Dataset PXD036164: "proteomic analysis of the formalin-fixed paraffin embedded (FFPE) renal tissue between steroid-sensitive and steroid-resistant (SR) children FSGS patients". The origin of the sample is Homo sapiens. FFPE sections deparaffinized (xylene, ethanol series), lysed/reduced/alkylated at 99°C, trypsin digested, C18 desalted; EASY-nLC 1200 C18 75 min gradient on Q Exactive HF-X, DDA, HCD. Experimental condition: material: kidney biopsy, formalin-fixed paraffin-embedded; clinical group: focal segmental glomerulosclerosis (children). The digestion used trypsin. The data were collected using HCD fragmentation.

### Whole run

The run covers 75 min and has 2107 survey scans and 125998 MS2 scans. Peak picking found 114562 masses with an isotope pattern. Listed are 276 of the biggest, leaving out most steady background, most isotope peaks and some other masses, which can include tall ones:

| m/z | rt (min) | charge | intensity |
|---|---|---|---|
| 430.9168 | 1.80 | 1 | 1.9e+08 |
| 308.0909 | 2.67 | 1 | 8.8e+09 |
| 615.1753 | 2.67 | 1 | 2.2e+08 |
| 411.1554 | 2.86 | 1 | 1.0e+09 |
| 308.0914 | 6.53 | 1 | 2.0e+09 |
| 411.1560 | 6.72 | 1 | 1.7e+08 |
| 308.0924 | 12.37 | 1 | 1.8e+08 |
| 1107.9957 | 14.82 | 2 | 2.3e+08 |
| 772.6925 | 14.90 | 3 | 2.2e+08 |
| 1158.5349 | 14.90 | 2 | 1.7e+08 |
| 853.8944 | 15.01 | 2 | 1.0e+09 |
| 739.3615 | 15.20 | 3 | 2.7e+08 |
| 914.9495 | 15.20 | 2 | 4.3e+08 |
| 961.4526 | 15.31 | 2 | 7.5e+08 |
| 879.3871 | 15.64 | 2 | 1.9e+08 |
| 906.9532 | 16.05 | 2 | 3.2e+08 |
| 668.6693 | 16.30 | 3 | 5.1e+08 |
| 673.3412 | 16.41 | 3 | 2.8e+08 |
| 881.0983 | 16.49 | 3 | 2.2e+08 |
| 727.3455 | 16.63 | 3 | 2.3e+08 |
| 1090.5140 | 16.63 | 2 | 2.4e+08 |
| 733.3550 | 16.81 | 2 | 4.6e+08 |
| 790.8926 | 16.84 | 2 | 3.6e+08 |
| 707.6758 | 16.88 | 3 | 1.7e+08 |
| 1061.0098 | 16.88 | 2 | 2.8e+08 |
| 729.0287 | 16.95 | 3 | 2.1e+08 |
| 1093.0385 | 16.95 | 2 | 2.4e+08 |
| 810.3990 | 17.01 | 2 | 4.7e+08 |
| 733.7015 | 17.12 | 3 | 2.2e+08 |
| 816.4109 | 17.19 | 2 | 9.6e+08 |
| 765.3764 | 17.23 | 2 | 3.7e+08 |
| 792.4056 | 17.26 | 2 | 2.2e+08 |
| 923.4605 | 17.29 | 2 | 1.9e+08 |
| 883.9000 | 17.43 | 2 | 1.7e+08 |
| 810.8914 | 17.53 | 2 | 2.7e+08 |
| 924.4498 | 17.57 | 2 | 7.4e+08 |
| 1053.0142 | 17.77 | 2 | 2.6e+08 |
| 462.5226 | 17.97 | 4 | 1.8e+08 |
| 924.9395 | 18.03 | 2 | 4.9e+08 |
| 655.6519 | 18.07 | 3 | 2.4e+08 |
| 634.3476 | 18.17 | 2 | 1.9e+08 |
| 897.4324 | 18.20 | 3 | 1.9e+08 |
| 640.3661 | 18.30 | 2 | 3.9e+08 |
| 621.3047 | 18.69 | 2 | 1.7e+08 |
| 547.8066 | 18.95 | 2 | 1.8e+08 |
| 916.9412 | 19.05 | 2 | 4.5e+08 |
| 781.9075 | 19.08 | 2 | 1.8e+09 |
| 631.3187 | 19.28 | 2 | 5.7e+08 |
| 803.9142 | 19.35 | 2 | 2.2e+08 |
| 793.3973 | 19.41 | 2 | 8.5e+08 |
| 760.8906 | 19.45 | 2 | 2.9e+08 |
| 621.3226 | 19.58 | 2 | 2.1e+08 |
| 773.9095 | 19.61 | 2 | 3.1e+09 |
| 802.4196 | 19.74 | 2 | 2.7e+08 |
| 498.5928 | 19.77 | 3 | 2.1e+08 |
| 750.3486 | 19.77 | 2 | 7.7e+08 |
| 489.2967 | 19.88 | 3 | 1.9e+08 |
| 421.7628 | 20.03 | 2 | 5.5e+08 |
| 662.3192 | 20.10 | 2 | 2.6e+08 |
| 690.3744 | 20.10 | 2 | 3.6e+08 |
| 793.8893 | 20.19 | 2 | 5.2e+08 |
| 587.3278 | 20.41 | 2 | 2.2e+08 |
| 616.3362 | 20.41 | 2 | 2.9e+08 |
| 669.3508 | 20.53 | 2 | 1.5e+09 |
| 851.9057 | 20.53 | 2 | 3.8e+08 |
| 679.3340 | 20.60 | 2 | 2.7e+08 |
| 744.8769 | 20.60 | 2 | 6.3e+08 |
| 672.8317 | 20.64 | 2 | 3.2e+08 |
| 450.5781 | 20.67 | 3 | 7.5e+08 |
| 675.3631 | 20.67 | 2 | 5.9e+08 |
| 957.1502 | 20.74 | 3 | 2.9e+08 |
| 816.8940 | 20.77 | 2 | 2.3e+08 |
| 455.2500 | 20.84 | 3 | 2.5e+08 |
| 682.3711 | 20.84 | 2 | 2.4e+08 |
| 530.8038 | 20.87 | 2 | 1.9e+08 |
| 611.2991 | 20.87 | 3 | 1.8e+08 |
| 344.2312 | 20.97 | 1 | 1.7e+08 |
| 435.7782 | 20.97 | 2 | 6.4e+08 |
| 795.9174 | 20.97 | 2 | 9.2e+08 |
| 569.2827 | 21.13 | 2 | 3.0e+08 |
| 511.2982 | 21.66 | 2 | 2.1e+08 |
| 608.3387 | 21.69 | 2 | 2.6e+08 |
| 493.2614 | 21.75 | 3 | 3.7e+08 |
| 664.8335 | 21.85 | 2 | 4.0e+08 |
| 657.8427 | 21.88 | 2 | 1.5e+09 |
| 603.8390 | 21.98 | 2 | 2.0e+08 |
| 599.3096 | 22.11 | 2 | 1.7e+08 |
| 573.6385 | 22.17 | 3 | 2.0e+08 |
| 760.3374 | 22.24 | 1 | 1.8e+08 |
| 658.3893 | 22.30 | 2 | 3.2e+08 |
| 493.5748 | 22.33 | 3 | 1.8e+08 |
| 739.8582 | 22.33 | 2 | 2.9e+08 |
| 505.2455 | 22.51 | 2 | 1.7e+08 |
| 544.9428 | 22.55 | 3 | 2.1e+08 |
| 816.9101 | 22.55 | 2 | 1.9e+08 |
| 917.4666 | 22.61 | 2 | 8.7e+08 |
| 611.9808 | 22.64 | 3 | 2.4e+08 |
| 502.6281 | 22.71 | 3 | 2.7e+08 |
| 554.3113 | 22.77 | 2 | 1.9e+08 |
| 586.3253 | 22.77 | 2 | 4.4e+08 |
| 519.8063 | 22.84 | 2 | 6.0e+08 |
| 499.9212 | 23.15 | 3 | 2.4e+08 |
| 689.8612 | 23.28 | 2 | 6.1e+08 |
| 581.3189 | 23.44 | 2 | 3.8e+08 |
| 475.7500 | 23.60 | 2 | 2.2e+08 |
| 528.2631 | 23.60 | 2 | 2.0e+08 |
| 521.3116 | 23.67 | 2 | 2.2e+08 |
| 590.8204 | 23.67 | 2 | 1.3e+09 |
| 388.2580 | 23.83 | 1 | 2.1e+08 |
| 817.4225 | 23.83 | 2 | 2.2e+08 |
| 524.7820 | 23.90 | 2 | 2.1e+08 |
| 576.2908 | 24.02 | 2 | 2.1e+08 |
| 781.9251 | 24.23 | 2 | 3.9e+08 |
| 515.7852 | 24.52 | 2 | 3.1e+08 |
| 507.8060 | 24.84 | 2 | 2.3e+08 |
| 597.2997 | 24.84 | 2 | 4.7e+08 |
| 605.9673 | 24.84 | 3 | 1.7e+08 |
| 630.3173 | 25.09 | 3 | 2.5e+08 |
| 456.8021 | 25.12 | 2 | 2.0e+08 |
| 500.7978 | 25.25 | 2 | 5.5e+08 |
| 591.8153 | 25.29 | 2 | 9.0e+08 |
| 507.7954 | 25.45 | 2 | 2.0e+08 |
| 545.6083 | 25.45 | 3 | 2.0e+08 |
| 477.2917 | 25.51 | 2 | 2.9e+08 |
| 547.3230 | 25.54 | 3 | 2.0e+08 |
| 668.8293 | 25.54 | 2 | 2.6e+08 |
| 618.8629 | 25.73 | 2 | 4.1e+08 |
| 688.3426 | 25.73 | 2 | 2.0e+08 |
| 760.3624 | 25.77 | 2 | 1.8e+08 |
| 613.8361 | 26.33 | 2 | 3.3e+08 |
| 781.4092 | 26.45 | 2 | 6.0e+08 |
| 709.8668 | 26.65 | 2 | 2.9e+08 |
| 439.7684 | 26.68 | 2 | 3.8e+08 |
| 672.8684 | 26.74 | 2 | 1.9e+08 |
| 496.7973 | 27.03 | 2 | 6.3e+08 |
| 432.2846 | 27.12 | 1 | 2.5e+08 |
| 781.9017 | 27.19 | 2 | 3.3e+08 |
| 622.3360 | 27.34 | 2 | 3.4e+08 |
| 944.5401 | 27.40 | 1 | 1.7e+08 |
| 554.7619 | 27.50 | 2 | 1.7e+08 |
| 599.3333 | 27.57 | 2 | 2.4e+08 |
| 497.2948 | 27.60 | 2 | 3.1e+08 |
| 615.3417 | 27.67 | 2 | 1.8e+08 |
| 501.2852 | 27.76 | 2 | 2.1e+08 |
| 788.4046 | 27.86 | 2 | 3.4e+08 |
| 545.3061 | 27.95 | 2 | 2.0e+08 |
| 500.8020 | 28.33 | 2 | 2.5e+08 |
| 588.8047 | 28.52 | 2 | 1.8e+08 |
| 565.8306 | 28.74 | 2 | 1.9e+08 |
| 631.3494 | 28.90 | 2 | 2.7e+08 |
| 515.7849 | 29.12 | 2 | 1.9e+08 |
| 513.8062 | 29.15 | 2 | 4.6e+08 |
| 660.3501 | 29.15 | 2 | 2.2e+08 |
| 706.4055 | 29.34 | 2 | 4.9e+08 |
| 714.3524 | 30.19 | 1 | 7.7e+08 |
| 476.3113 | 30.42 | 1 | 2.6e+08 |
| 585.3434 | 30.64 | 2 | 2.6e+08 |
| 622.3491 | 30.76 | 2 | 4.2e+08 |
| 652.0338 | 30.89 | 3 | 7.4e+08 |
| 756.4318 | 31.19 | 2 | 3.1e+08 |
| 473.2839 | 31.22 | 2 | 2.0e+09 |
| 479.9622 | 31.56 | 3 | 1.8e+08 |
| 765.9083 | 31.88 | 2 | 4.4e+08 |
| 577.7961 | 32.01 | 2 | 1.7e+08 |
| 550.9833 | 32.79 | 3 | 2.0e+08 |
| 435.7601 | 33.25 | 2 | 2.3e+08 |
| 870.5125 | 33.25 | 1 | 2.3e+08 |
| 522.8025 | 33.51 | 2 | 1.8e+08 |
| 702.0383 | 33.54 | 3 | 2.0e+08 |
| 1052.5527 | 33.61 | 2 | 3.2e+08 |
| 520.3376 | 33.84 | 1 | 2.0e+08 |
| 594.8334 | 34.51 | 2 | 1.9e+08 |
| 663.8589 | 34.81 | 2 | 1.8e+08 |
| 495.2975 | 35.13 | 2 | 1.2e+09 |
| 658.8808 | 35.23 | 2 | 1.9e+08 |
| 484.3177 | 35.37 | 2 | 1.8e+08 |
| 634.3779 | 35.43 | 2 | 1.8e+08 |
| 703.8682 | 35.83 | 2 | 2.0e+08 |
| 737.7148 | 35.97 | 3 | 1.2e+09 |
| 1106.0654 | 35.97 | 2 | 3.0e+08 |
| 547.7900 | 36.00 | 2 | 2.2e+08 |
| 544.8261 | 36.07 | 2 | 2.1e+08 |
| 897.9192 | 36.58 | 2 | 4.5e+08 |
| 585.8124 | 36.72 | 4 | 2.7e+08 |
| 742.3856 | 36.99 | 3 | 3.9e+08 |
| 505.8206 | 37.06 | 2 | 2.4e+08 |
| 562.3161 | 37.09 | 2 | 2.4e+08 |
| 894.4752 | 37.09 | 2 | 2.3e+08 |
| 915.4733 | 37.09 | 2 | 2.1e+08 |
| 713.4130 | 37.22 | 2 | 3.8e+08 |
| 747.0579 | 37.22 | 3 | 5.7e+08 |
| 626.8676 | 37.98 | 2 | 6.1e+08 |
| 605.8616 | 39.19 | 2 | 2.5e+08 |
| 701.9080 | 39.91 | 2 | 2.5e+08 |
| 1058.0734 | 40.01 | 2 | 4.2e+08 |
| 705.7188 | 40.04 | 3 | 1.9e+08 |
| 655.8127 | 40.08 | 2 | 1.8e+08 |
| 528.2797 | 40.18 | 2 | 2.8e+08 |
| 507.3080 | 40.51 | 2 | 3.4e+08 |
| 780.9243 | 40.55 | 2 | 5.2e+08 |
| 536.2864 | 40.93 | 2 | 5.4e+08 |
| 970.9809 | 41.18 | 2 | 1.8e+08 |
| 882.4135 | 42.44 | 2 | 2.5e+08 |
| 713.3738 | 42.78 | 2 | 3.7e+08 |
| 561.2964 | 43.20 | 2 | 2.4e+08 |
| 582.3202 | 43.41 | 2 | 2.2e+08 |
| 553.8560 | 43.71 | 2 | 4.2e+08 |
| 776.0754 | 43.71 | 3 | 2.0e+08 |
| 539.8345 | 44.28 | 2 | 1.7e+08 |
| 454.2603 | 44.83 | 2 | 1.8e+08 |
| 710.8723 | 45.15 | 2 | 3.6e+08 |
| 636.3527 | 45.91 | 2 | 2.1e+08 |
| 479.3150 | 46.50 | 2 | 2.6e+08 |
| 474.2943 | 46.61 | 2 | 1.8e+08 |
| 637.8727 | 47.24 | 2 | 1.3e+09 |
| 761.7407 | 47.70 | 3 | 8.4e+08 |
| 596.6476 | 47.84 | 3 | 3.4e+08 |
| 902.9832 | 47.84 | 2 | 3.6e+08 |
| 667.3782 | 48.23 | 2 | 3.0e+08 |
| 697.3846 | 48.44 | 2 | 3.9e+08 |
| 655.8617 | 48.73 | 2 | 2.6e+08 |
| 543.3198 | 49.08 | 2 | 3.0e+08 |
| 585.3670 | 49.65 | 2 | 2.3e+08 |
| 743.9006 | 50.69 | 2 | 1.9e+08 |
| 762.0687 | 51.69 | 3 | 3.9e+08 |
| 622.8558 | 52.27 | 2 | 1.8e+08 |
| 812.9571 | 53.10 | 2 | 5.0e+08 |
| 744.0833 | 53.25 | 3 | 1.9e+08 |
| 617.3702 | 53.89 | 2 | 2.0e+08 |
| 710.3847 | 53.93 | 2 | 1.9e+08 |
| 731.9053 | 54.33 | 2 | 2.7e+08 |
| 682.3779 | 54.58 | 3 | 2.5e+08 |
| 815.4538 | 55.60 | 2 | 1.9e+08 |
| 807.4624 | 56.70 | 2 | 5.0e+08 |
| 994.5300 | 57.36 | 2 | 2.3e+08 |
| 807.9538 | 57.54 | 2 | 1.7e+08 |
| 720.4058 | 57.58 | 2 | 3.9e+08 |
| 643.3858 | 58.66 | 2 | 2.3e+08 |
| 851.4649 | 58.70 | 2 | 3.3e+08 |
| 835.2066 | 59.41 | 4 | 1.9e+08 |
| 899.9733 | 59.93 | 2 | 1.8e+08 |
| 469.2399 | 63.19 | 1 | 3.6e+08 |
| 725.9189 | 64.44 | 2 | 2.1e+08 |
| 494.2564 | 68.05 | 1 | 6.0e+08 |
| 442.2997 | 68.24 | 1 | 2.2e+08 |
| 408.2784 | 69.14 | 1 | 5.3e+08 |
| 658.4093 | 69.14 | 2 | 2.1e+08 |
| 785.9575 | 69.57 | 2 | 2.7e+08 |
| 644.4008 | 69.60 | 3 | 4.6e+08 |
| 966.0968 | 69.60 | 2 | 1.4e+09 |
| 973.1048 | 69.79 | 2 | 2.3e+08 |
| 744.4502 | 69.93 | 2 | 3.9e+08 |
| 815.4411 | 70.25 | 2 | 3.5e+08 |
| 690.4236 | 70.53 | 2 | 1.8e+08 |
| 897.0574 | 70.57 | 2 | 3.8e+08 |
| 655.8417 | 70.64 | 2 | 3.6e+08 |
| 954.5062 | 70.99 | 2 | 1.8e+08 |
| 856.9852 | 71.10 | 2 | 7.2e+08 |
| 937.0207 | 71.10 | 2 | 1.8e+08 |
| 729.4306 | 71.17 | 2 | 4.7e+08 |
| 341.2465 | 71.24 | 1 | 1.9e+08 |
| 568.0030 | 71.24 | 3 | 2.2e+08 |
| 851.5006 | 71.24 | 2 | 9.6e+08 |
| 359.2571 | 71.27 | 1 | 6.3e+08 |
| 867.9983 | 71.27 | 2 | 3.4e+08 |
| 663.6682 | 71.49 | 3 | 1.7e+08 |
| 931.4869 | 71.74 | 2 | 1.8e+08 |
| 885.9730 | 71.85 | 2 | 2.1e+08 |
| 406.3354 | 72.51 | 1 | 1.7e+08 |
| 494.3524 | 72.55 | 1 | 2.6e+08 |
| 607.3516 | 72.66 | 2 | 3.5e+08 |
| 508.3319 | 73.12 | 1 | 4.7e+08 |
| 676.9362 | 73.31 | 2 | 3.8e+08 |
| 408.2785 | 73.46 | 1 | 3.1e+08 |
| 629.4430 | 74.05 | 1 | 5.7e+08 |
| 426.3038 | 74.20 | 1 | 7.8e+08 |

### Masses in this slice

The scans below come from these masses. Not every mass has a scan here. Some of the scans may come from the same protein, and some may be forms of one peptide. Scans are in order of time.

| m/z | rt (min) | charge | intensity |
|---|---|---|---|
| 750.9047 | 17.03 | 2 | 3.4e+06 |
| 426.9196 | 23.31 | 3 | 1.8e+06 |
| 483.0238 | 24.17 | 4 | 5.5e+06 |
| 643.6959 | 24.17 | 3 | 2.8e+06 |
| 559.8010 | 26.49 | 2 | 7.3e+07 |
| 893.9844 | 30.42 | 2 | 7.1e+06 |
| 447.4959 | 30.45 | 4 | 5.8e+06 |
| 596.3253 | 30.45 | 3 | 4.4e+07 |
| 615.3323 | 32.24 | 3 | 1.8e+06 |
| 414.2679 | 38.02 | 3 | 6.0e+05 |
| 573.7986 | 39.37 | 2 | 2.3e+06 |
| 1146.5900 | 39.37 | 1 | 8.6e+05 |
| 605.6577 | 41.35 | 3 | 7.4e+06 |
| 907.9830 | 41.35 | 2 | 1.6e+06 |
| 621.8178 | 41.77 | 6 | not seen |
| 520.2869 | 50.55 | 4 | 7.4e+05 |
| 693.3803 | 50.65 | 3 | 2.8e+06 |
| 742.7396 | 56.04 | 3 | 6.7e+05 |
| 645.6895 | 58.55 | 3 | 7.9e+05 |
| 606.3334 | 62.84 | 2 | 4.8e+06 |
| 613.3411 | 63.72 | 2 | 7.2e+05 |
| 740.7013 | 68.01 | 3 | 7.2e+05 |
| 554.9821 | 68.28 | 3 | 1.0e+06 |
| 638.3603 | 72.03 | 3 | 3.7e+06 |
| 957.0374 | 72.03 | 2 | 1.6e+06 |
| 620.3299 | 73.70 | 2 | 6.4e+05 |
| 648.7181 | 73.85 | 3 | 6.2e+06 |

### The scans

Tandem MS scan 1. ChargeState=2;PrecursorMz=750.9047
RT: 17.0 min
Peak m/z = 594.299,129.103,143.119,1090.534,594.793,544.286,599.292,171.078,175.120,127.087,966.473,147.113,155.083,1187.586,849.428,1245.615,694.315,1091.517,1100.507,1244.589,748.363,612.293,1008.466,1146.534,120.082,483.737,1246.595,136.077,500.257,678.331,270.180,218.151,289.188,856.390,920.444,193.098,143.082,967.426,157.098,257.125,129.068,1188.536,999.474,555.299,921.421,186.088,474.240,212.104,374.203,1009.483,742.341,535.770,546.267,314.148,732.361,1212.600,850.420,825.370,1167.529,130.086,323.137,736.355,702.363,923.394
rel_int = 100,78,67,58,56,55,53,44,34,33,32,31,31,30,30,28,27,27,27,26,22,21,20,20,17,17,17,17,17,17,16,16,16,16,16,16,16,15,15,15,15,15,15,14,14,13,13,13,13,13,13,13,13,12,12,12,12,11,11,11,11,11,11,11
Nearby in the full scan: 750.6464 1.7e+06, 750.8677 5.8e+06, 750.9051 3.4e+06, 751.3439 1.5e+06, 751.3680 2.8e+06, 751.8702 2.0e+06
Best hit: IK[Methyl]VAEDEAEAAAAAK - 40%; or none of these - 60%
Annotation: y1-H2O at 129.103; y1-NH3 at 130.086; y1 at 147.113; y2 at 218.151; y3 at 289.188; b9 2+ at 500.257; b10 2+ at 535.770; y12 at 1146.534; b12 at 1212.600; y13 at 1245.615

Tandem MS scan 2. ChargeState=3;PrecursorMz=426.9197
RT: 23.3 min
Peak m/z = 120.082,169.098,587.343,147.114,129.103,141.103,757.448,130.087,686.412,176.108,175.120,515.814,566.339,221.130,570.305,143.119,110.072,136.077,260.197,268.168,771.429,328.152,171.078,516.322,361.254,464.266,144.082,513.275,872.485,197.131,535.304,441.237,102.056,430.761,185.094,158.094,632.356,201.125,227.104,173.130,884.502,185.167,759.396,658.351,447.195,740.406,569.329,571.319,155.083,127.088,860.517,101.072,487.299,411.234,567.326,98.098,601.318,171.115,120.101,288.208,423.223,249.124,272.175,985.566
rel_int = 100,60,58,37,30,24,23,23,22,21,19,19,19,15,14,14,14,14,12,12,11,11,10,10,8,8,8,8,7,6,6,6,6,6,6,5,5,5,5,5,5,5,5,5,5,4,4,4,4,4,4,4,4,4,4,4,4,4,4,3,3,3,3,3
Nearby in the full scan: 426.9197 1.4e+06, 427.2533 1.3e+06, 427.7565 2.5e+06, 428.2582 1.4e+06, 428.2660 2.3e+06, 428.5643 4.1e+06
Best hit: FTGLSK[Methyl]EELLK - 50%; or FTGLSKE[Methyl]ELLK - 20%; or FTGLSKEE[Methyl]LLK - 15%
Same sequence; the site is what is uncertain.
Annotation for the leading candidate: immonium E at 102.056; immonium F at 120.082; y1-H2O at 129.103; y1-NH3 at 130.087; y1 at 147.114; a2 at 221.130; b2 at 249.124; y2 at 260.197; y7 2+ at 430.761; y8 2+ at 487.299; y9 2+ at 515.814; y10 2+ at 566.339; y7 at 860.517

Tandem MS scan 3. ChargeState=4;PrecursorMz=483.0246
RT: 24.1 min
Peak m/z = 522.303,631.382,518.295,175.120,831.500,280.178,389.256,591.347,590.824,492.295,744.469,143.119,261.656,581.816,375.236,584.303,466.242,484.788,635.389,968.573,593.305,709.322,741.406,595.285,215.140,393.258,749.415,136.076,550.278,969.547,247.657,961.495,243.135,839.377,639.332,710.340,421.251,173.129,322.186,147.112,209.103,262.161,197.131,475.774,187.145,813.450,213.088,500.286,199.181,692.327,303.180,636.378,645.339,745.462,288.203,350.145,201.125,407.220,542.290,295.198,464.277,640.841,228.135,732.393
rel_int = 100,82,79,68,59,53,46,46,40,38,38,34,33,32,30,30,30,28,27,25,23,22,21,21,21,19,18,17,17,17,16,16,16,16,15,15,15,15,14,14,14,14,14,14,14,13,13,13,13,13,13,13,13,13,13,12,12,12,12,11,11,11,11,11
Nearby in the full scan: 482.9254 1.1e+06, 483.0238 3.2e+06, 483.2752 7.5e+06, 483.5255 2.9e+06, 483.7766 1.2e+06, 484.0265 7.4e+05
Best hit: K[Methyl]HLEINPDHSIIETLR - 90%
Annotation: int(SI-CO) at 173.129; y1 at 175.120; int(TL-CO) at 187.145; b3 2+ at 197.131; int(SI) at 201.125; int(PD) at 213.088; int(TL) at 215.140; int(IN) at 228.135; int(LE) at 243.135; b4 2+ at 261.656; b2 at 280.178; y2 at 288.203; int(PDH) at 350.145; y3 at 389.256; b3 at 393.258; y8-H2O 2+ at 475.774; y8 2+ at 484.788; y4-H2O at 500.286; y4 at 518.295; b4 at 522.303; y9 2+ at 542.290; y10-H2O 2+ at 581.816; b10-H2O 2+ at 584.303; y10 2+ at 590.824; b10 2+ at 593.305; y5 at 631.382; b5 at 635.389; y11-NH3 2+ at 639.332; b11-H2O 2+ at 640.841; b6-NH3 at 732.393; y6 at 744.469; y7 at 831.500; b8 at 961.495

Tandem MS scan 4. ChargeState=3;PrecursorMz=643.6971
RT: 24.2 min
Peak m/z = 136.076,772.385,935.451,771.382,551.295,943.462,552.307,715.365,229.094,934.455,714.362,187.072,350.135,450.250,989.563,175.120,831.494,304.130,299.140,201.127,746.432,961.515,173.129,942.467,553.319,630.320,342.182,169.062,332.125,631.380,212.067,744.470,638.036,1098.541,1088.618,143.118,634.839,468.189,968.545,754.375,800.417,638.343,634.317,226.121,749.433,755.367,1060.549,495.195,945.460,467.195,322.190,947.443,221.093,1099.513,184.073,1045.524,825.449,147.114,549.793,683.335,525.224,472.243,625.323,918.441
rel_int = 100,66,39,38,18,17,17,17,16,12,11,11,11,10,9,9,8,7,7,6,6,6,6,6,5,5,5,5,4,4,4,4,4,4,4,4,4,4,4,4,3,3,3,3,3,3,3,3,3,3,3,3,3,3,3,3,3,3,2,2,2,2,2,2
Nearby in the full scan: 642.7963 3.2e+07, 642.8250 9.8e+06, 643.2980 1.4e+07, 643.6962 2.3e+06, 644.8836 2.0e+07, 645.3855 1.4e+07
Best hit: K[Methyl]HLEINPDHSIIETLR - 40%; or none of these - 60%
Annotation: y1 at 175.120; b9 2+ at 549.793; y5 at 631.380; y6 at 744.470; b6 at 749.433; y14 2+ at 825.449; y7 at 831.494; b8 at 961.515; y8 at 968.545

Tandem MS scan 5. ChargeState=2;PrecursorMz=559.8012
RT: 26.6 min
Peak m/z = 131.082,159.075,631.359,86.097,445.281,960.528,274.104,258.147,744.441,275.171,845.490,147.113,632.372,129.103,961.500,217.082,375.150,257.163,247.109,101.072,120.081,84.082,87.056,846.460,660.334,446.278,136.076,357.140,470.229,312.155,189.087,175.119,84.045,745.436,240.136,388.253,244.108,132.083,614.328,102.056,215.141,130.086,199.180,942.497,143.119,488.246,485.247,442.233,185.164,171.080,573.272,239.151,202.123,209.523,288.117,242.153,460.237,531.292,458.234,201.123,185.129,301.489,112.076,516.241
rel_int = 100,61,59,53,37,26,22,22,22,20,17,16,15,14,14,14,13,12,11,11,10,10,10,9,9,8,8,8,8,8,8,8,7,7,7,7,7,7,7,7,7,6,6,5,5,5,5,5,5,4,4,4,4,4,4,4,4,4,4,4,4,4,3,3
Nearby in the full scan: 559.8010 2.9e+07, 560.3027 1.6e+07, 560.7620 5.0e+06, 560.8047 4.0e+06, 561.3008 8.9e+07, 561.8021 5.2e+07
Best hit: SADTLWGIQK - 99%
Annotation: immonium Q-NH3 at 84.045; immonium K-NH3 at 84.082; immonium L/I at 86.097; immonium Q at 101.072; y1-H2O at 129.103; y1-NH3 at 130.086; a2 at 131.082; y1 at 147.113; b2 at 159.075; int(DT-CO) at 189.087; int(TL) at 215.141; int(DT) at 217.082; int(WG) at 244.108; y2-H2O at 257.163; y2-NH3 at 258.147; b3 at 274.104; y2 at 275.171; b4-H2O at 357.140; b4 at 375.150; y3 at 388.253; y4 at 445.281; b5-H2O at 470.229; y5-NH3 at 614.328; y5 at 631.359; y6 at 744.441; y7 at 845.490; y8-H2O at 942.497; y8 at 960.528

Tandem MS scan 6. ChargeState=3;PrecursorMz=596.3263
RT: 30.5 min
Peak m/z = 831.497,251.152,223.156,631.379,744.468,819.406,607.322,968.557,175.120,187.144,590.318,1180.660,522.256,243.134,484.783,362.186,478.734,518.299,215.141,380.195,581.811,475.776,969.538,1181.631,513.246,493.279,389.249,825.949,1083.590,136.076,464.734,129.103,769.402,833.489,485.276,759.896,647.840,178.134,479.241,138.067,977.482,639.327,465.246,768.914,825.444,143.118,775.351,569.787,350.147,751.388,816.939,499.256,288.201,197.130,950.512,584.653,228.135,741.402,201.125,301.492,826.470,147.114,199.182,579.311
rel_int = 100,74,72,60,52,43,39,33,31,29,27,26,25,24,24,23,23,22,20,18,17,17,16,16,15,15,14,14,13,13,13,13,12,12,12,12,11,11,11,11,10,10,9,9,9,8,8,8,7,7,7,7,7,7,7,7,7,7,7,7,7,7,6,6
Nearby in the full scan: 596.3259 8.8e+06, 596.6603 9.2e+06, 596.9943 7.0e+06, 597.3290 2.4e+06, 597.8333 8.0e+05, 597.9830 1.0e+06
Compared with scan 3, this peptide measures about 142.11 Da lighter. Recurring here: scan 3's y1, y2, y3, y4, y5, y6, y7 and y8 2+. Shifted by that mass, divided by the ion's charge: scan 3's b3 to 251.152 (b2 here), b4 to 380.195 (b3 here), b5 to 493.279 (b4 here), b10 2+ to 522.256 (b9 2+ here).
Best hit: HLEINPDHSIIETLR - 99%
Annotation: y1 at 175.120; int(TL-CO) at 187.144; int(TL-H2O) at 197.130; int(SI) at 201.125; int(TL) at 215.141; a2 at 223.156; int(IN) at 228.135; int(LE) at 243.134; b2 at 251.152; y2 at 288.201; int(PDH) at 350.147; b3-H2O at 362.186; b3 at 380.195; y3 at 389.249; y8-H2O 2+ at 475.776; b8 2+ at 478.734; y8 2+ at 484.783; b4 at 493.279; b9-H2O 2+ at 513.246; y4 at 518.299; b9 2+ at 522.256; b10-H2O 2+ at 569.787; y10-H2O 2+ at 581.811; p-H2O 3+ at 590.318; b5 at 607.322; y5 at 631.379; y11-NH3 2+ at 639.327; y11 2+ at 647.840; y6 at 744.468; y13-H2O 2+ at 759.896; y13 2+ at 768.914; y14-NH3 2+ at 816.939; b7 at 819.406; y14 2+ at 825.444; y14 2+ M+1 at 825.949; y7 at 831.497; y8 at 968.557; y9 at 1083.590; y10 at 1180.660

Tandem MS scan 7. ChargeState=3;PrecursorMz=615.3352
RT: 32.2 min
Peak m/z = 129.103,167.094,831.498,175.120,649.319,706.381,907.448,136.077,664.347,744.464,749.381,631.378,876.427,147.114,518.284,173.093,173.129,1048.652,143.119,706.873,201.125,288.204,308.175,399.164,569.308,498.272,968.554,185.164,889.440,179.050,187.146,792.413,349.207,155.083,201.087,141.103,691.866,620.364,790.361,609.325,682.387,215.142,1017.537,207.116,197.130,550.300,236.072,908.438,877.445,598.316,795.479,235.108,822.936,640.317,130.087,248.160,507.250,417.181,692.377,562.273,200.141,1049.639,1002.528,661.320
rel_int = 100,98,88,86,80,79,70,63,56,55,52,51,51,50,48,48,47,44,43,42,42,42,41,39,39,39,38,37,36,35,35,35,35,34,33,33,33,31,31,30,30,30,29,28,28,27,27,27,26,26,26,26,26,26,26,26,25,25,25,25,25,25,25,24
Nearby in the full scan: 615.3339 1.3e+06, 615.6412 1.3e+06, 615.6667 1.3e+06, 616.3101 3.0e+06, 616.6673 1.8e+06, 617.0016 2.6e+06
Compared with scan 6, this peptide measures about 57.03 Da heavier. The peaks in common include that scan's y1, y2, y5, y6, y7 and y8. Shifted by that mass, divided by the ion's charge: scan 6's b2 to 308.175, b4 to 550.300, b5 to 664.347, b7 to 876.427, b8 2+ to 507.250.
Best hit: H[Carbamidomethyl]LEINPDHSIIETLR - 65%; or [Carbamidomethyl]-HLEINPDHSIIETLR - 5%; or none of these - 30%
Same sequence; the site is what is uncertain.
Annotation for the leading candidate: a1 at 167.094; y1 at 175.120; y2 at 288.204; b2 at 308.175; b8 2+ at 507.250; b4 at 550.300; p-H2O 3+ at 609.325; y5 at 631.378; b5 at 664.347; y6 at 744.464; y7 at 831.498; b7 at 876.427; y8 at 968.554

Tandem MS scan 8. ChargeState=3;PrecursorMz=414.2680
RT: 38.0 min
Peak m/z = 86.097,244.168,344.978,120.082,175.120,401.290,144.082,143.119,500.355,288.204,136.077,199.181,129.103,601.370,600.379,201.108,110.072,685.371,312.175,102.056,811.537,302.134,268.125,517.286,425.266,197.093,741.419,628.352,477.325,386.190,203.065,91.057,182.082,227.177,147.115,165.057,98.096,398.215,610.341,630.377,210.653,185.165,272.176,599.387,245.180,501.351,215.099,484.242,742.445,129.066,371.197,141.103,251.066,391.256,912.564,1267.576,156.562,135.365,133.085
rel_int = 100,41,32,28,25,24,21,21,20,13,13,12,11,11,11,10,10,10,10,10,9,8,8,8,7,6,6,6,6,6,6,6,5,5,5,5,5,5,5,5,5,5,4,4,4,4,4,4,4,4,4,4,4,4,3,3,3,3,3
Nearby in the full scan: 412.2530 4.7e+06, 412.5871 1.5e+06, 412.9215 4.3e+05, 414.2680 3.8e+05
Best hit: TWK[Methyl]PTLVILR - 90%
Annotation: immonium L/I at 86.097; y1 at 175.120; y2 at 288.204; y3 at 401.290; y8 2+ at 477.325; y4 at 500.355; b5-H2O at 610.341; b5 at 628.352; b6 at 741.419; y7 at 811.537

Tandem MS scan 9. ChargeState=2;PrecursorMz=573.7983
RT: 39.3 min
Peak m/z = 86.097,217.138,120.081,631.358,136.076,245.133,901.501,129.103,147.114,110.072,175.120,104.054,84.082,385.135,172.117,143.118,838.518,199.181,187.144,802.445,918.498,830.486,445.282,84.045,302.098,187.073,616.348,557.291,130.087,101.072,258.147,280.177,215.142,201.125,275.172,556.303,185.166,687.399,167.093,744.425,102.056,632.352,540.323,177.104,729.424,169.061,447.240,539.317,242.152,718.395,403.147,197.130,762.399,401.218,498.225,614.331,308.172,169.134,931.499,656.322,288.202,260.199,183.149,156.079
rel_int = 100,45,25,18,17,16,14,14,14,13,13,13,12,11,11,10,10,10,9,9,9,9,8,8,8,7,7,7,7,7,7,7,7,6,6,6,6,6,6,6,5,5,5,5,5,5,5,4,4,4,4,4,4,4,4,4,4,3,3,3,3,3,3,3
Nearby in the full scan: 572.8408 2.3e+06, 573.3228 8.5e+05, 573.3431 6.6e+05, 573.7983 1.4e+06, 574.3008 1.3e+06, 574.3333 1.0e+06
Compared with scan 5, this peptide measures about 27.99 Da heavier. Recurring here: scan 5's y1, y2, y4, y5 and y6. Moved by the same mass: that scan's b2 to 187.073, b3 to 302.098, b4 to 403.147.
Best hit: [Formyl]-SADTLWGIQK - 90%
Annotation: immonium Q-NH3 at 84.045; immonium K-NH3 at 84.082; immonium L/I at 86.097; immonium Q at 101.072; y1-H2O at 129.103; y1-NH3 at 130.087; y1 at 147.114; b2-H2O at 169.061; b2 at 187.073; y2-NH3 at 258.147; y2 at 275.172; b3 at 302.098; b4-H2O at 385.135; int(TLW) at 401.218; b4 at 403.147; y4 at 445.282; b5-H2O at 498.225; y5-NH3 at 614.331; y5 at 631.358; y6 at 744.425

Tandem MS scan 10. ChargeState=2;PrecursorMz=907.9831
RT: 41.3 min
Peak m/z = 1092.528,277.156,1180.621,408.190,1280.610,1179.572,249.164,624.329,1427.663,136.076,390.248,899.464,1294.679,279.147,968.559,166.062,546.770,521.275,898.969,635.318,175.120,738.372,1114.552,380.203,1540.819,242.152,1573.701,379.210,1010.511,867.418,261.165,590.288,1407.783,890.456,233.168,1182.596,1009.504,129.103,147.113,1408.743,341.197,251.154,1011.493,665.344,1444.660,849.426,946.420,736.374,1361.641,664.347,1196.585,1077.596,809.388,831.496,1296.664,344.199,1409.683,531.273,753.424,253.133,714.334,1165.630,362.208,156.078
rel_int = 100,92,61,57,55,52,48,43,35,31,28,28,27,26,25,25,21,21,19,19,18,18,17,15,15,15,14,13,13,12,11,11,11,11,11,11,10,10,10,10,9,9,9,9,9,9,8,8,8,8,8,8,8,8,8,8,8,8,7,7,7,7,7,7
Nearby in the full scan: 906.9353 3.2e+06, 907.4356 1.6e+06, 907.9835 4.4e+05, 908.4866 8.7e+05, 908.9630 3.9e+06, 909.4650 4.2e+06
Against scan 6, this peptide measures about 27.99 Da heavier. The peaks in common include that scan's y1, y7 and y8. Moved by the same mass: scan 6's b2 to 279.147, b3 to 408.190, b4 to 521.275, b5 to 635.318.
Best hit: [Formyl]-HLEINPDHSIIETLR - 90%
Annotation: b1 at 166.062; y1 at 175.120; a2 at 251.154; b2 at 279.147; b3 at 408.190; b4 at 521.275; b5 at 635.318; y7 at 831.496; p-H2O 2+ at 898.969; p-NH3 2+ at 899.464; y8 at 968.559; y11 at 1294.679; b12-NH3 at 1409.683

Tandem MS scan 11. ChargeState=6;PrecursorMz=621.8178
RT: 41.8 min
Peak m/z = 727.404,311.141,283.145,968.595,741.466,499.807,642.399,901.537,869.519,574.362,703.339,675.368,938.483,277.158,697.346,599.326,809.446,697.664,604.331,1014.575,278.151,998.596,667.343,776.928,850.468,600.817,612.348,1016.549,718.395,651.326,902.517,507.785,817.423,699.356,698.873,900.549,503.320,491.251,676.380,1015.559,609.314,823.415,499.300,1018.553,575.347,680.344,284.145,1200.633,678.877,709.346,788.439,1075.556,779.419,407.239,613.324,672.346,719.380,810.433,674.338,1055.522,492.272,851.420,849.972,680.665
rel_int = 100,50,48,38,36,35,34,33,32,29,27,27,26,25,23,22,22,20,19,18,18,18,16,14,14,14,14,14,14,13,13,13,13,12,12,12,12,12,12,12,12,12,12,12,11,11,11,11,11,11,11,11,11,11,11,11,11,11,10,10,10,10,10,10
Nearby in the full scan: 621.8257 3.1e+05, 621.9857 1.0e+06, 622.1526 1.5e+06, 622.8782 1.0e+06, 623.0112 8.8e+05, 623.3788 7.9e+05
Best hit: LGVHPLSC[Carbamidomethyl]HGWVLGEH[Carbamidomethyl]GDSSVPVWSGMNVAGVSLK - 15%; or LGVHPLSC[Carbamidomethyl]H[Carbamidomethyl]GWVLGEHGDSSVPVWSGMNVAGVSLK - 10%; or none of these - 75%
Same sequence; the site is what is uncertain.
Annotation for the leading candidate: b4 at 407.239; y5 at 503.320; y6 at 574.362; b12 2+ at 672.346

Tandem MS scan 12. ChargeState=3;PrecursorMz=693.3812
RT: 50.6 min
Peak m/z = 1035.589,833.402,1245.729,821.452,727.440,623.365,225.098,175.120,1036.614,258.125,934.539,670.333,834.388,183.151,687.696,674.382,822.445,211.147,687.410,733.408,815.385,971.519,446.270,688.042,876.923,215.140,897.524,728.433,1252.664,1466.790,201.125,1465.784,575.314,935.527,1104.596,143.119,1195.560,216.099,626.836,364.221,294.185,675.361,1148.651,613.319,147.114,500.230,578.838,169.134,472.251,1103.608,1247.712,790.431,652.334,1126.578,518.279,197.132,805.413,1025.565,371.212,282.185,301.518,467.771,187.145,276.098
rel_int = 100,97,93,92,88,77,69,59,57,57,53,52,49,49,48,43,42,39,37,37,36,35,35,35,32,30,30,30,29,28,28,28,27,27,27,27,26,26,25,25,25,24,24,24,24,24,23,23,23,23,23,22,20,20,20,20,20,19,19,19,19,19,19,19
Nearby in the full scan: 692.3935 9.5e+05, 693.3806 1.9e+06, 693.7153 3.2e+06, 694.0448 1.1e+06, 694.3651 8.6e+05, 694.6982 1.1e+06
Best hit: HSQFIGYPITLFVEK[Methyl]ER - 65%; or HSQFIGYPITLFVEKE[Methyl]R - 25%
Same sequence; the site is what is uncertain.
Annotation for the leading candidate: y1 at 175.120; int(PI-CO) at 183.151; int(IT-CO) at 187.145; int(PI) at 211.147; int(IT) at 215.140; int(SQ) at 216.099; b2 at 225.098; y3 at 446.270; y7 2+ at 467.771; b4 at 500.230; y4 at 575.314; b5 at 613.319; y10 2+ at 623.365; b6 at 670.333; y5 at 674.382; p-NH3 3+ at 687.696; y12 2+ at 733.408; b7-H2O at 815.385; y6 at 821.452; b7 at 833.402; y7 at 934.539; y8 at 1035.589; b10-H2O at 1126.578; y9 at 1148.651; y10 at 1245.729; y12 at 1465.784; y12 M+1 at 1466.790

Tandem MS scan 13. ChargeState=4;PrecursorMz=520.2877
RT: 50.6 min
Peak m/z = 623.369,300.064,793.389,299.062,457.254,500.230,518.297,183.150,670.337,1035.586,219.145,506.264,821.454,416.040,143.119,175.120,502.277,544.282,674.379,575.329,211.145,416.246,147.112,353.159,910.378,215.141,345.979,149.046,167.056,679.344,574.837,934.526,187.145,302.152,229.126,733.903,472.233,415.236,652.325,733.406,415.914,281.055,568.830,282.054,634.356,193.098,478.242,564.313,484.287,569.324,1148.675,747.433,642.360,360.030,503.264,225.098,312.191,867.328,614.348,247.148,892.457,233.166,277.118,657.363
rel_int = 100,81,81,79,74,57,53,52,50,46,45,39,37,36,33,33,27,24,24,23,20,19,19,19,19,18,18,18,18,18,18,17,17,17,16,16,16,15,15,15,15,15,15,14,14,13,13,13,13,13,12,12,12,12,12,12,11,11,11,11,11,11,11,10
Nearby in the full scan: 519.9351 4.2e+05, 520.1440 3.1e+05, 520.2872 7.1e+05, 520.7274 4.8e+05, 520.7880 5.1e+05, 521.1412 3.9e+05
Best hit: HSQFIGYPITLFVEK[Methyl]ER - 50%; or HSQFIGYPITLFVE[Methyl]KER - 20%; or HSQFIGYPITLFVEKE[Methyl]R - 20%
Same sequence; the site is what is uncertain.
Annotation for the leading candidate: y1 at 175.120; b2 at 225.098; int(PIT) at 312.191; b3 at 353.159; y10 3+ at 415.914; y10 3+ M+1 at 416.246; a4 at 472.233; b4 at 500.230; y8 2+ at 518.297; y9 2+ at 574.837; y10-H2O 2+ at 614.348; y10 2+ at 623.369; b6-H2O at 652.325; y5-NH3 at 657.363; b6 at 670.337; y5 at 674.379; y12 2+ at 733.406; y12 2+ M+1 at 733.903; y6 at 821.454; y7 at 934.526; y8 at 1035.586; y9 at 1148.675

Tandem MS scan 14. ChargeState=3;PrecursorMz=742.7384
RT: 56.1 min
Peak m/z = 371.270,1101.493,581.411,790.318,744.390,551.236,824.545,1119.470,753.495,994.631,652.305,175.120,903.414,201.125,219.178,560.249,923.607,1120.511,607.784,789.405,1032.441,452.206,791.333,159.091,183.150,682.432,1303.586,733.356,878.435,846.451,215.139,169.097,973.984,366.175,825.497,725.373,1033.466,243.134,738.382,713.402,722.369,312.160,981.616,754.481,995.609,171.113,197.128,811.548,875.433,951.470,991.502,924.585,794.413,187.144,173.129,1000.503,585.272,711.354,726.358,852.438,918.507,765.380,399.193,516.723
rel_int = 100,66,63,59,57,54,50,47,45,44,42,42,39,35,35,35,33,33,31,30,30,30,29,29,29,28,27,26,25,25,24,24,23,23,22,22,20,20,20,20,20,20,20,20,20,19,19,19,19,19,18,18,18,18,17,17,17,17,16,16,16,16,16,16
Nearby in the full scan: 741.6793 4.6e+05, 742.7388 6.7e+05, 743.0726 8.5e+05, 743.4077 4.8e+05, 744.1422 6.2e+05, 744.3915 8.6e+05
Best hit: RGTDEC[Carbamidomethyl]AIESIAVAATPIPK[Methyl]L - 40%; or none of these - 60%
Annotation: y3 at 371.270; b8 2+ at 452.206; b9 2+ at 516.723; b10-H2O 2+ at 551.236; b10 2+ at 560.249; y5 at 581.411; b11-H2O 2+ at 607.784; b12 2+ at 652.305; y7 at 753.495; b7 at 790.318; y8 at 824.545; b8 at 903.414; y9 at 923.607; y10 at 994.631; b9 at 1032.441; b10 at 1119.470; b12 at 1303.586

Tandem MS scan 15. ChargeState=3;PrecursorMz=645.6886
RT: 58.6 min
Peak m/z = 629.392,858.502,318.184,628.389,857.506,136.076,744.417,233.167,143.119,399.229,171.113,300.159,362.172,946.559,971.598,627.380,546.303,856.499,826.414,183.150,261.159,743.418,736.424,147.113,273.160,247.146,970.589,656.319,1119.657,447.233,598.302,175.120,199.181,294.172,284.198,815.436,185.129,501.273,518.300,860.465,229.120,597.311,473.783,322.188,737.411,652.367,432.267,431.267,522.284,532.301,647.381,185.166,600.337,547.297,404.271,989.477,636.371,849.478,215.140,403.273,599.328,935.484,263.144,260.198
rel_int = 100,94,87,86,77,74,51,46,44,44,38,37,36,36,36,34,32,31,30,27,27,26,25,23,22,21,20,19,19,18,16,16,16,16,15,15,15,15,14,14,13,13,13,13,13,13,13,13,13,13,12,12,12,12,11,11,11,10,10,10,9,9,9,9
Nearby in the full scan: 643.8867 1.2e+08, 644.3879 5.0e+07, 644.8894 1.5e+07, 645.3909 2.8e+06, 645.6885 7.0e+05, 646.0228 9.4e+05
Best hit: no confident match

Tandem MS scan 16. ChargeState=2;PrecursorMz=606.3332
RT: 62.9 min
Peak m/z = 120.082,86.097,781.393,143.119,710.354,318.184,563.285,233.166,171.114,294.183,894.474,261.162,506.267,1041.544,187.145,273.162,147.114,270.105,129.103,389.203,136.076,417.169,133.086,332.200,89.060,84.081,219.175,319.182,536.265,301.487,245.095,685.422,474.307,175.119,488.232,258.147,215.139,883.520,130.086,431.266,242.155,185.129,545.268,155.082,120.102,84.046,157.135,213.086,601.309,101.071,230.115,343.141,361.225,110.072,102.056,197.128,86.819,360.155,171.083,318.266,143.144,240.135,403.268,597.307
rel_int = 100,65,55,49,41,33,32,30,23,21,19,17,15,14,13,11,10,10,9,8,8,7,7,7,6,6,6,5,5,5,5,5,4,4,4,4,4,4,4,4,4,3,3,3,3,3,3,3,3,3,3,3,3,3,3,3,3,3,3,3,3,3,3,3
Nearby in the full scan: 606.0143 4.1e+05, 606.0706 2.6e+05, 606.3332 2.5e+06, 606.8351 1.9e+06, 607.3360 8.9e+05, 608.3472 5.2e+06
Best hit: GIFLAFGPDFK - 99%
Annotation: immonium K-NH3 at 84.081; immonium L/I at 86.097; immonium F at 120.082; y1-H2O at 129.103; y1-NH3 at 130.086; a2 at 143.119; y1 at 147.114; int(GP) at 155.082; int(LA-CO) at 157.135; b2 at 171.114; int(LA) at 185.129; int(PD) at 213.086; int(IF-CO) at 233.166; int(IF) at 261.162; y2 at 294.183; b3 at 318.184; int(FLA) at 332.200; int(PDF) at 360.155; b4 at 431.266; y4 at 506.267; y5-H2O at 545.268; y5 at 563.285; y6 at 710.354; y7 at 781.393; y8 at 894.474; y9 at 1041.544

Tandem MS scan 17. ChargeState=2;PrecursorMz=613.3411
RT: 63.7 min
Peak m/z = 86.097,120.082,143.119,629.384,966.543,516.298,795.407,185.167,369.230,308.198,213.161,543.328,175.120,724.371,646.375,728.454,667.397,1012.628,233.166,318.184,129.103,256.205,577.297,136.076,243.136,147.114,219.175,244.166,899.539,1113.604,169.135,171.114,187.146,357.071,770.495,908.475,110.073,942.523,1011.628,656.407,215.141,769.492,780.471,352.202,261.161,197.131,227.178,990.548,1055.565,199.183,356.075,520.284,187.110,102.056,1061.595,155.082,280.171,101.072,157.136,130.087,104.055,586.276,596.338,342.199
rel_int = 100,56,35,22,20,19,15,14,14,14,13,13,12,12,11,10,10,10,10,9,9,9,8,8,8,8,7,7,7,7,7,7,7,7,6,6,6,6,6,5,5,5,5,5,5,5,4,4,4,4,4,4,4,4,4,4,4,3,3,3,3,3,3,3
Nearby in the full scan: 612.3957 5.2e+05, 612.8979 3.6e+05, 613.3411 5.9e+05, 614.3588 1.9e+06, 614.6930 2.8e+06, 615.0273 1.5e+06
Best hit: none found

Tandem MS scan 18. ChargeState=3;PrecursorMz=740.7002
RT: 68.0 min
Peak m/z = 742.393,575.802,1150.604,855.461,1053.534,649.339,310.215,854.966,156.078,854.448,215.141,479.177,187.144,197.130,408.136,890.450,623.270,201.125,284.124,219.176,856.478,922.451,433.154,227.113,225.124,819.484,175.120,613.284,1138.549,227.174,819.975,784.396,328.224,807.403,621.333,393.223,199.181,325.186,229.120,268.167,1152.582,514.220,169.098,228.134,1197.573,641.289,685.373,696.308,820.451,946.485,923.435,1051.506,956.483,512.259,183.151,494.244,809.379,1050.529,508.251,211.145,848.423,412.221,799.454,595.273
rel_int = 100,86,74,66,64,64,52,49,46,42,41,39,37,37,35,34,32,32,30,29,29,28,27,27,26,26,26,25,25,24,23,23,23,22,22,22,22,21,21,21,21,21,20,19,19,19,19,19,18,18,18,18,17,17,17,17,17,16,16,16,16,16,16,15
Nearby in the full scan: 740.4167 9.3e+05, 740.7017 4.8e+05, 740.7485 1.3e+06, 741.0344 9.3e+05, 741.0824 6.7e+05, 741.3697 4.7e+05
Best hit: unassigned

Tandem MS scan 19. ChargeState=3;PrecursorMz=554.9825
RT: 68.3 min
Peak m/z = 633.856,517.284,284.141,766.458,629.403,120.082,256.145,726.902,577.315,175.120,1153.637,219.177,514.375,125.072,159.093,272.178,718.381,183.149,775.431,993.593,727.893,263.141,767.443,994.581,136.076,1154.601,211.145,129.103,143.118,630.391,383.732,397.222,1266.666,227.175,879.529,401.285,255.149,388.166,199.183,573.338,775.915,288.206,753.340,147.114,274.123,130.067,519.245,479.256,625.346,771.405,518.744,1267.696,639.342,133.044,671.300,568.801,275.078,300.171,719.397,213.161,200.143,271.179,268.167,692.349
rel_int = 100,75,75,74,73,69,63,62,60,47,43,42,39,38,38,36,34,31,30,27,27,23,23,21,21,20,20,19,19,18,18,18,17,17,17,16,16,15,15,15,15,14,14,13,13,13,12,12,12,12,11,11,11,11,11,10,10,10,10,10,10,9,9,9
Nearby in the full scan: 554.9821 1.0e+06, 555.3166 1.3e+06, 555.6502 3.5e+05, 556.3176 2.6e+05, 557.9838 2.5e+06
Best hit: IPWLC[Carbamidomethyl]NLHDILLR - 99%
Annotation: immonium C(cam) at 133.044; immonium W at 159.093; y1 at 175.120; a2 at 183.149; int(IL-CO) at 199.183; b2 at 211.145; int(IL) at 227.175; int(PW-CO) at 256.145; y2-NH3 at 271.179; int(WL-CO) at 272.178; int(LC[Carbamidomethyl]) at 274.123; int(PW) at 284.141; y2 at 288.206; int(WL) at 300.171; y6 2+ at 383.732; int(LC[Carbamidomethyl]N) at 388.166; b3 at 397.222; y3 at 401.285; y4 at 514.375; y12 3+ at 517.284; y9-NH3 2+ at 568.801; y9 2+ at 577.315; y10-NH3 2+ at 625.346; y5 at 629.403; y10 2+ at 633.856; int(PWLC[Carbamidomethyl]N) at 671.300; y11-NH3 2+ at 718.381; y11 2+ at 726.902; y6 at 766.458; y12 2+ at 775.431; y7 at 879.529; y8 at 993.593; y9 at 1153.637

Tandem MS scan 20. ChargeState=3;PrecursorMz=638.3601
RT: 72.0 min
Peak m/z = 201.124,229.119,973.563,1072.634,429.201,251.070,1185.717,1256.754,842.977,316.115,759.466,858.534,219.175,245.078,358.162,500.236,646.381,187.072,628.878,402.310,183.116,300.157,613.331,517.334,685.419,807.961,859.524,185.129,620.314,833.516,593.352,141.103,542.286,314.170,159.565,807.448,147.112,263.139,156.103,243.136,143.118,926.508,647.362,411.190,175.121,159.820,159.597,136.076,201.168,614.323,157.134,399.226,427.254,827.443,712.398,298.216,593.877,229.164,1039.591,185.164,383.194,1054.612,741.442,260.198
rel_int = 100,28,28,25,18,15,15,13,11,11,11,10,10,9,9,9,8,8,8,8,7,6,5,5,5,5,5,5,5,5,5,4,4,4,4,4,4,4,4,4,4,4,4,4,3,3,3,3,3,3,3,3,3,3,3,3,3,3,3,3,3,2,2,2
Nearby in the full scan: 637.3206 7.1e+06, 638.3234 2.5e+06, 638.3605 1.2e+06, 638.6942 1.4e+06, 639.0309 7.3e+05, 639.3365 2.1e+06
Best hit: DLADELALVDVIEDK[Methyl]LK - 85%; or none of these - 15%
Annotation: y1 at 147.112; int(LA-CO) at 157.134; int(LA) at 185.129; int(AD) at 187.072; a2 at 201.124; b2 at 229.119; int(EL) at 243.136; int(DE) at 245.078; y2 at 260.198; int(LAL) at 298.216; b3 at 300.157; int(ELA) at 314.170; int(ADE) at 316.115; int(DEL) at 358.162; int(ALVD) at 399.226; y3 at 402.310; int(LADE) at 429.201; y4 at 517.334; y11 2+ at 628.878; y5 at 646.381; y12 2+ at 685.419; y6 at 759.466; b15 2+ at 827.443; y15 2+ at 842.977; y7 at 858.534; y8 at 973.563; y9-H2O at 1054.612; y9 at 1072.634; y10 at 1185.717; y11 at 1256.754

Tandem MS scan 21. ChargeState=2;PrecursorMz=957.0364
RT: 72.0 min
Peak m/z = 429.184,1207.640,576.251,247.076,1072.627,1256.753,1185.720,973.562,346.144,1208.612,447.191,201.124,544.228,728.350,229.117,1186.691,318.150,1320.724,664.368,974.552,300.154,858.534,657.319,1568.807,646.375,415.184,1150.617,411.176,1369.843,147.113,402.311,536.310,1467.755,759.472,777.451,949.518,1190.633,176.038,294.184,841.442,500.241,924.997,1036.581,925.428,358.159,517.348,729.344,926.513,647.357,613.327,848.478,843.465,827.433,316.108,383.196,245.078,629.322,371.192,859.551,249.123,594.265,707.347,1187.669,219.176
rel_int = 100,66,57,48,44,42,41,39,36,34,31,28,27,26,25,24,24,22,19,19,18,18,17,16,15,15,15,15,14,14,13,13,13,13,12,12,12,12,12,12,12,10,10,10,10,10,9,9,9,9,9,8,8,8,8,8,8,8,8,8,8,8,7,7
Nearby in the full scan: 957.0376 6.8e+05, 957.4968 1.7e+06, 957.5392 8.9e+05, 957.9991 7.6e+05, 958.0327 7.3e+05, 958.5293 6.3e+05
Same neutral mass as scan 20, in a different charge state and at about the same time. Shared peaks include that scan's y3, y5, y6, y7, y8, y9, y10 and y11.
Best hit: DLADELALVDVIEDK[Methyl]LK - 85%; or none of these - 15%
Annotation: y1 at 147.113; a2 at 201.124; b2 at 229.117; b3 at 300.154; y3 at 402.311; b4 at 415.184; b5 at 544.228; a6 at 629.322; y5 at 646.375; b6 at 657.319; b7 at 728.350; y6 at 759.472; b15 2+ at 827.433; b8 at 841.442; y7 at 858.534; y8 at 973.562; y9 at 1072.627; y10 at 1185.720; y11 at 1256.753; y12 at 1369.843

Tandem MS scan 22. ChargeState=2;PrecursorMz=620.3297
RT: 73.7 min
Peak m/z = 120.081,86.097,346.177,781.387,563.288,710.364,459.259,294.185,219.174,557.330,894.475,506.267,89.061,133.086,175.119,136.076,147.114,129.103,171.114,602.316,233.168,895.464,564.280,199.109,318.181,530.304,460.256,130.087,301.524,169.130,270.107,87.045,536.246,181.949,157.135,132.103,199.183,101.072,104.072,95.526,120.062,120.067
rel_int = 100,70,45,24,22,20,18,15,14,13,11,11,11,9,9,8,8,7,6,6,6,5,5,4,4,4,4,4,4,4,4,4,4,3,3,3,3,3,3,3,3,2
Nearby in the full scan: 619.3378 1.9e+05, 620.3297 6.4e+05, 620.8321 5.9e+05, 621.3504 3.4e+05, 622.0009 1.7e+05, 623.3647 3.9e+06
Against scan 16, this peptide measures about 27.99 Da heavier. Recurring here: that scan's y1, y2, y4, y5, y6, y7 and y8. Shifted by that mass: that scan's b2 to 199.109, b3 to 346.177, b4 to 459.259.
Best hit: [Formyl]-GIFLAFGPDFK - 90%
Annotation: immonium L/I at 86.097; immonium F at 120.081; y1-H2O at 129.103; y1-NH3 at 130.087; y1 at 147.114; a2 at 171.114; b2 at 199.109; y2 at 294.185; a3 at 318.181; b3 at 346.177; b4 at 459.259; y4 at 506.267; b5 at 530.304; y5 at 563.288; y6 at 710.364; y7 at 781.387; y8 at 894.475

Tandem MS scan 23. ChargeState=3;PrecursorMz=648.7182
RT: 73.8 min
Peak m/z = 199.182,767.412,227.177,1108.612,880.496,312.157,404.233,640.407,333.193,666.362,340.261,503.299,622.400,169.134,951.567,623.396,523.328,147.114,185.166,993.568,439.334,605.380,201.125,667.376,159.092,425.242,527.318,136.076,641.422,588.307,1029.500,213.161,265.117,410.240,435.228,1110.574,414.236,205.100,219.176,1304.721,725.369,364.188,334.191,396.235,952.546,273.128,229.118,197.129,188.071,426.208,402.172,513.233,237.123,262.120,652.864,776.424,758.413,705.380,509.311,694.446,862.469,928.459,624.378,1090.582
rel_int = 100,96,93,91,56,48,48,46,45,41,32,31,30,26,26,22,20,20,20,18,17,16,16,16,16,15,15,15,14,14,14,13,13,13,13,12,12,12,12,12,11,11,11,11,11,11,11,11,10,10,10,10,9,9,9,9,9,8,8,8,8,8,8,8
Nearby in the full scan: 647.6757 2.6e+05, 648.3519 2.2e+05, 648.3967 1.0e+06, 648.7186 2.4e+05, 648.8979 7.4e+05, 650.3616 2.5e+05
Best hit: LLIVSNPVDILTYVAWK - 90%; or LIIVSNPVDILTYVAWK - 10%
Mass alone cannot separate the I and L versions.
Annotation for the leading candidate: immonium Y at 136.076; y1 at 147.114; immonium W at 159.092; int(PV-CO) at 169.134; int(IV-CO) at 185.166; int(PV) at 197.129; a2 at 199.182; int(DI-CO) at 201.125; int(IV) at 213.161; b2 at 227.177; int(DI) at 229.118; int(PVD) at 312.157; y2 at 333.193; b3 at 340.261; int(TYV) at 364.188; y3 at 404.233; int(IVSN) at 414.236; int(PVDI) at 425.242; int(TYVA) at 435.228; b4 at 439.334; y4 at 503.299; b6-H2O at 622.400; b6 at 640.407; y11 2+ at 652.864; y5 at 666.362; y6 at 767.412; y7 at 880.496; b9 at 951.567; y8 at 993.568; y9-H2O at 1090.582; y9 at 1108.612; y11 at 1304.721

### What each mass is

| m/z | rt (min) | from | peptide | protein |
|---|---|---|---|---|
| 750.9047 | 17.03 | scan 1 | IK[Methyl]VAEDEAEAAAAAK (only a guess) | SLC3A2, if the peptide is right |
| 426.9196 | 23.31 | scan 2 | FTGLSK[Methyl]EELLK (site uncertain) | SLC3A2 |
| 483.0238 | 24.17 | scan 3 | K[Methyl]HLEINPDHSIIETLR | HSP90AA1 |
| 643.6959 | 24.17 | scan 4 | K[Methyl]HLEINPDHSIIETLR (only a guess) | HSP90AA1, if the peptide is right |
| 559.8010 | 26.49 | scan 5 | SADTLWGIQK | LDHA |
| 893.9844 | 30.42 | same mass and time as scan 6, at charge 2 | HLEINPDHSIIETLR | HSP90AA1 |
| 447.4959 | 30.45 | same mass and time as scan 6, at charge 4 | HLEINPDHSIIETLR | HSP90AA1 |
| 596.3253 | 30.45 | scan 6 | HLEINPDHSIIETLR | HSP90AA1 |
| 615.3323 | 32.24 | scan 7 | H[Carbamidomethyl]LEINPDHSIIETLR (uncertain) | HSP90AA1, if the peptide is right |
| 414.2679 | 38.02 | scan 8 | TWK[Methyl]PTLVILR | ARPC1B |
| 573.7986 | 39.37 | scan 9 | [Formyl]-SADTLWGIQK | LDHA |
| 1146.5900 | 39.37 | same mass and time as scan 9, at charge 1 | [Formyl]-SADTLWGIQK | LDHA |
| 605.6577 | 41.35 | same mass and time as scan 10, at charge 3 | [Formyl]-HLEINPDHSIIETLR | HSP90AA1 |
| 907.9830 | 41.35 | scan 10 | [Formyl]-HLEINPDHSIIETLR | HSP90AA1 |
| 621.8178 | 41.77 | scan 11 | LGVHPLSC[Carbamidomethyl]HGWVLGEH[Carbamidomethyl]GDSSVPVWSGMNVAGVSLK (only a guess) | LDHA, if the peptide is right |
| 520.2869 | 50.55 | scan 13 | HSQFIGYPITLFVEK[Methyl]ER (site uncertain) | HSP90AA1 |
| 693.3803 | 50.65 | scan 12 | HSQFIGYPITLFVEK[Methyl]ER (site uncertain) | HSP90AA1 |
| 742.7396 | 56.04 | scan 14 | RGTDEC[Carbamidomethyl]AIESIAVAATPIPK[Methyl]L (only a guess) | CTSC, if the peptide is right |
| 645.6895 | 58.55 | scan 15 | unlabelled | - |
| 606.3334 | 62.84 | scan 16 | GIFLAFGPDFK | ENPP6 |
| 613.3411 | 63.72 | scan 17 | unlabelled | - |
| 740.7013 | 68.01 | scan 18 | unlabelled | - |
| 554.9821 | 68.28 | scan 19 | IPWLC[Carbamidomethyl]NLHDILLR | IDNK |
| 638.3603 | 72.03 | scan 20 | DLADELALVDVIEDK[Methyl]LK | LDHA |
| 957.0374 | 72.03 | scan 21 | DLADELALVDVIEDK[Methyl]LK | LDHA |
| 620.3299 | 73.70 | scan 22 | [Formyl]-GIFLAFGPDFK | ENPP6 |
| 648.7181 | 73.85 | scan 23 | LLIVSNPVDILTYVAWK | LDHA (or a close relative) |

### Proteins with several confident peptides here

- Scans 3, 6, 10, 12 and 13: 3 peptides of Heat shock protein HSP 90-alpha (HSP90AA1, P07900). These scans cover residues 210-226 and 632-647 of its 732 residues. Scans 4 and 7 may belong here too.
- Scans 5, 9, 20, 21 and 23: 3 peptides of L-lactate dehydrogenase A chain (LDHA, P00338). These scans cover residues 43-59, 133-149 and 319-328 of its 332 residues. 1 of the peptides could also come from a close relative. Scan 11 may belong here too.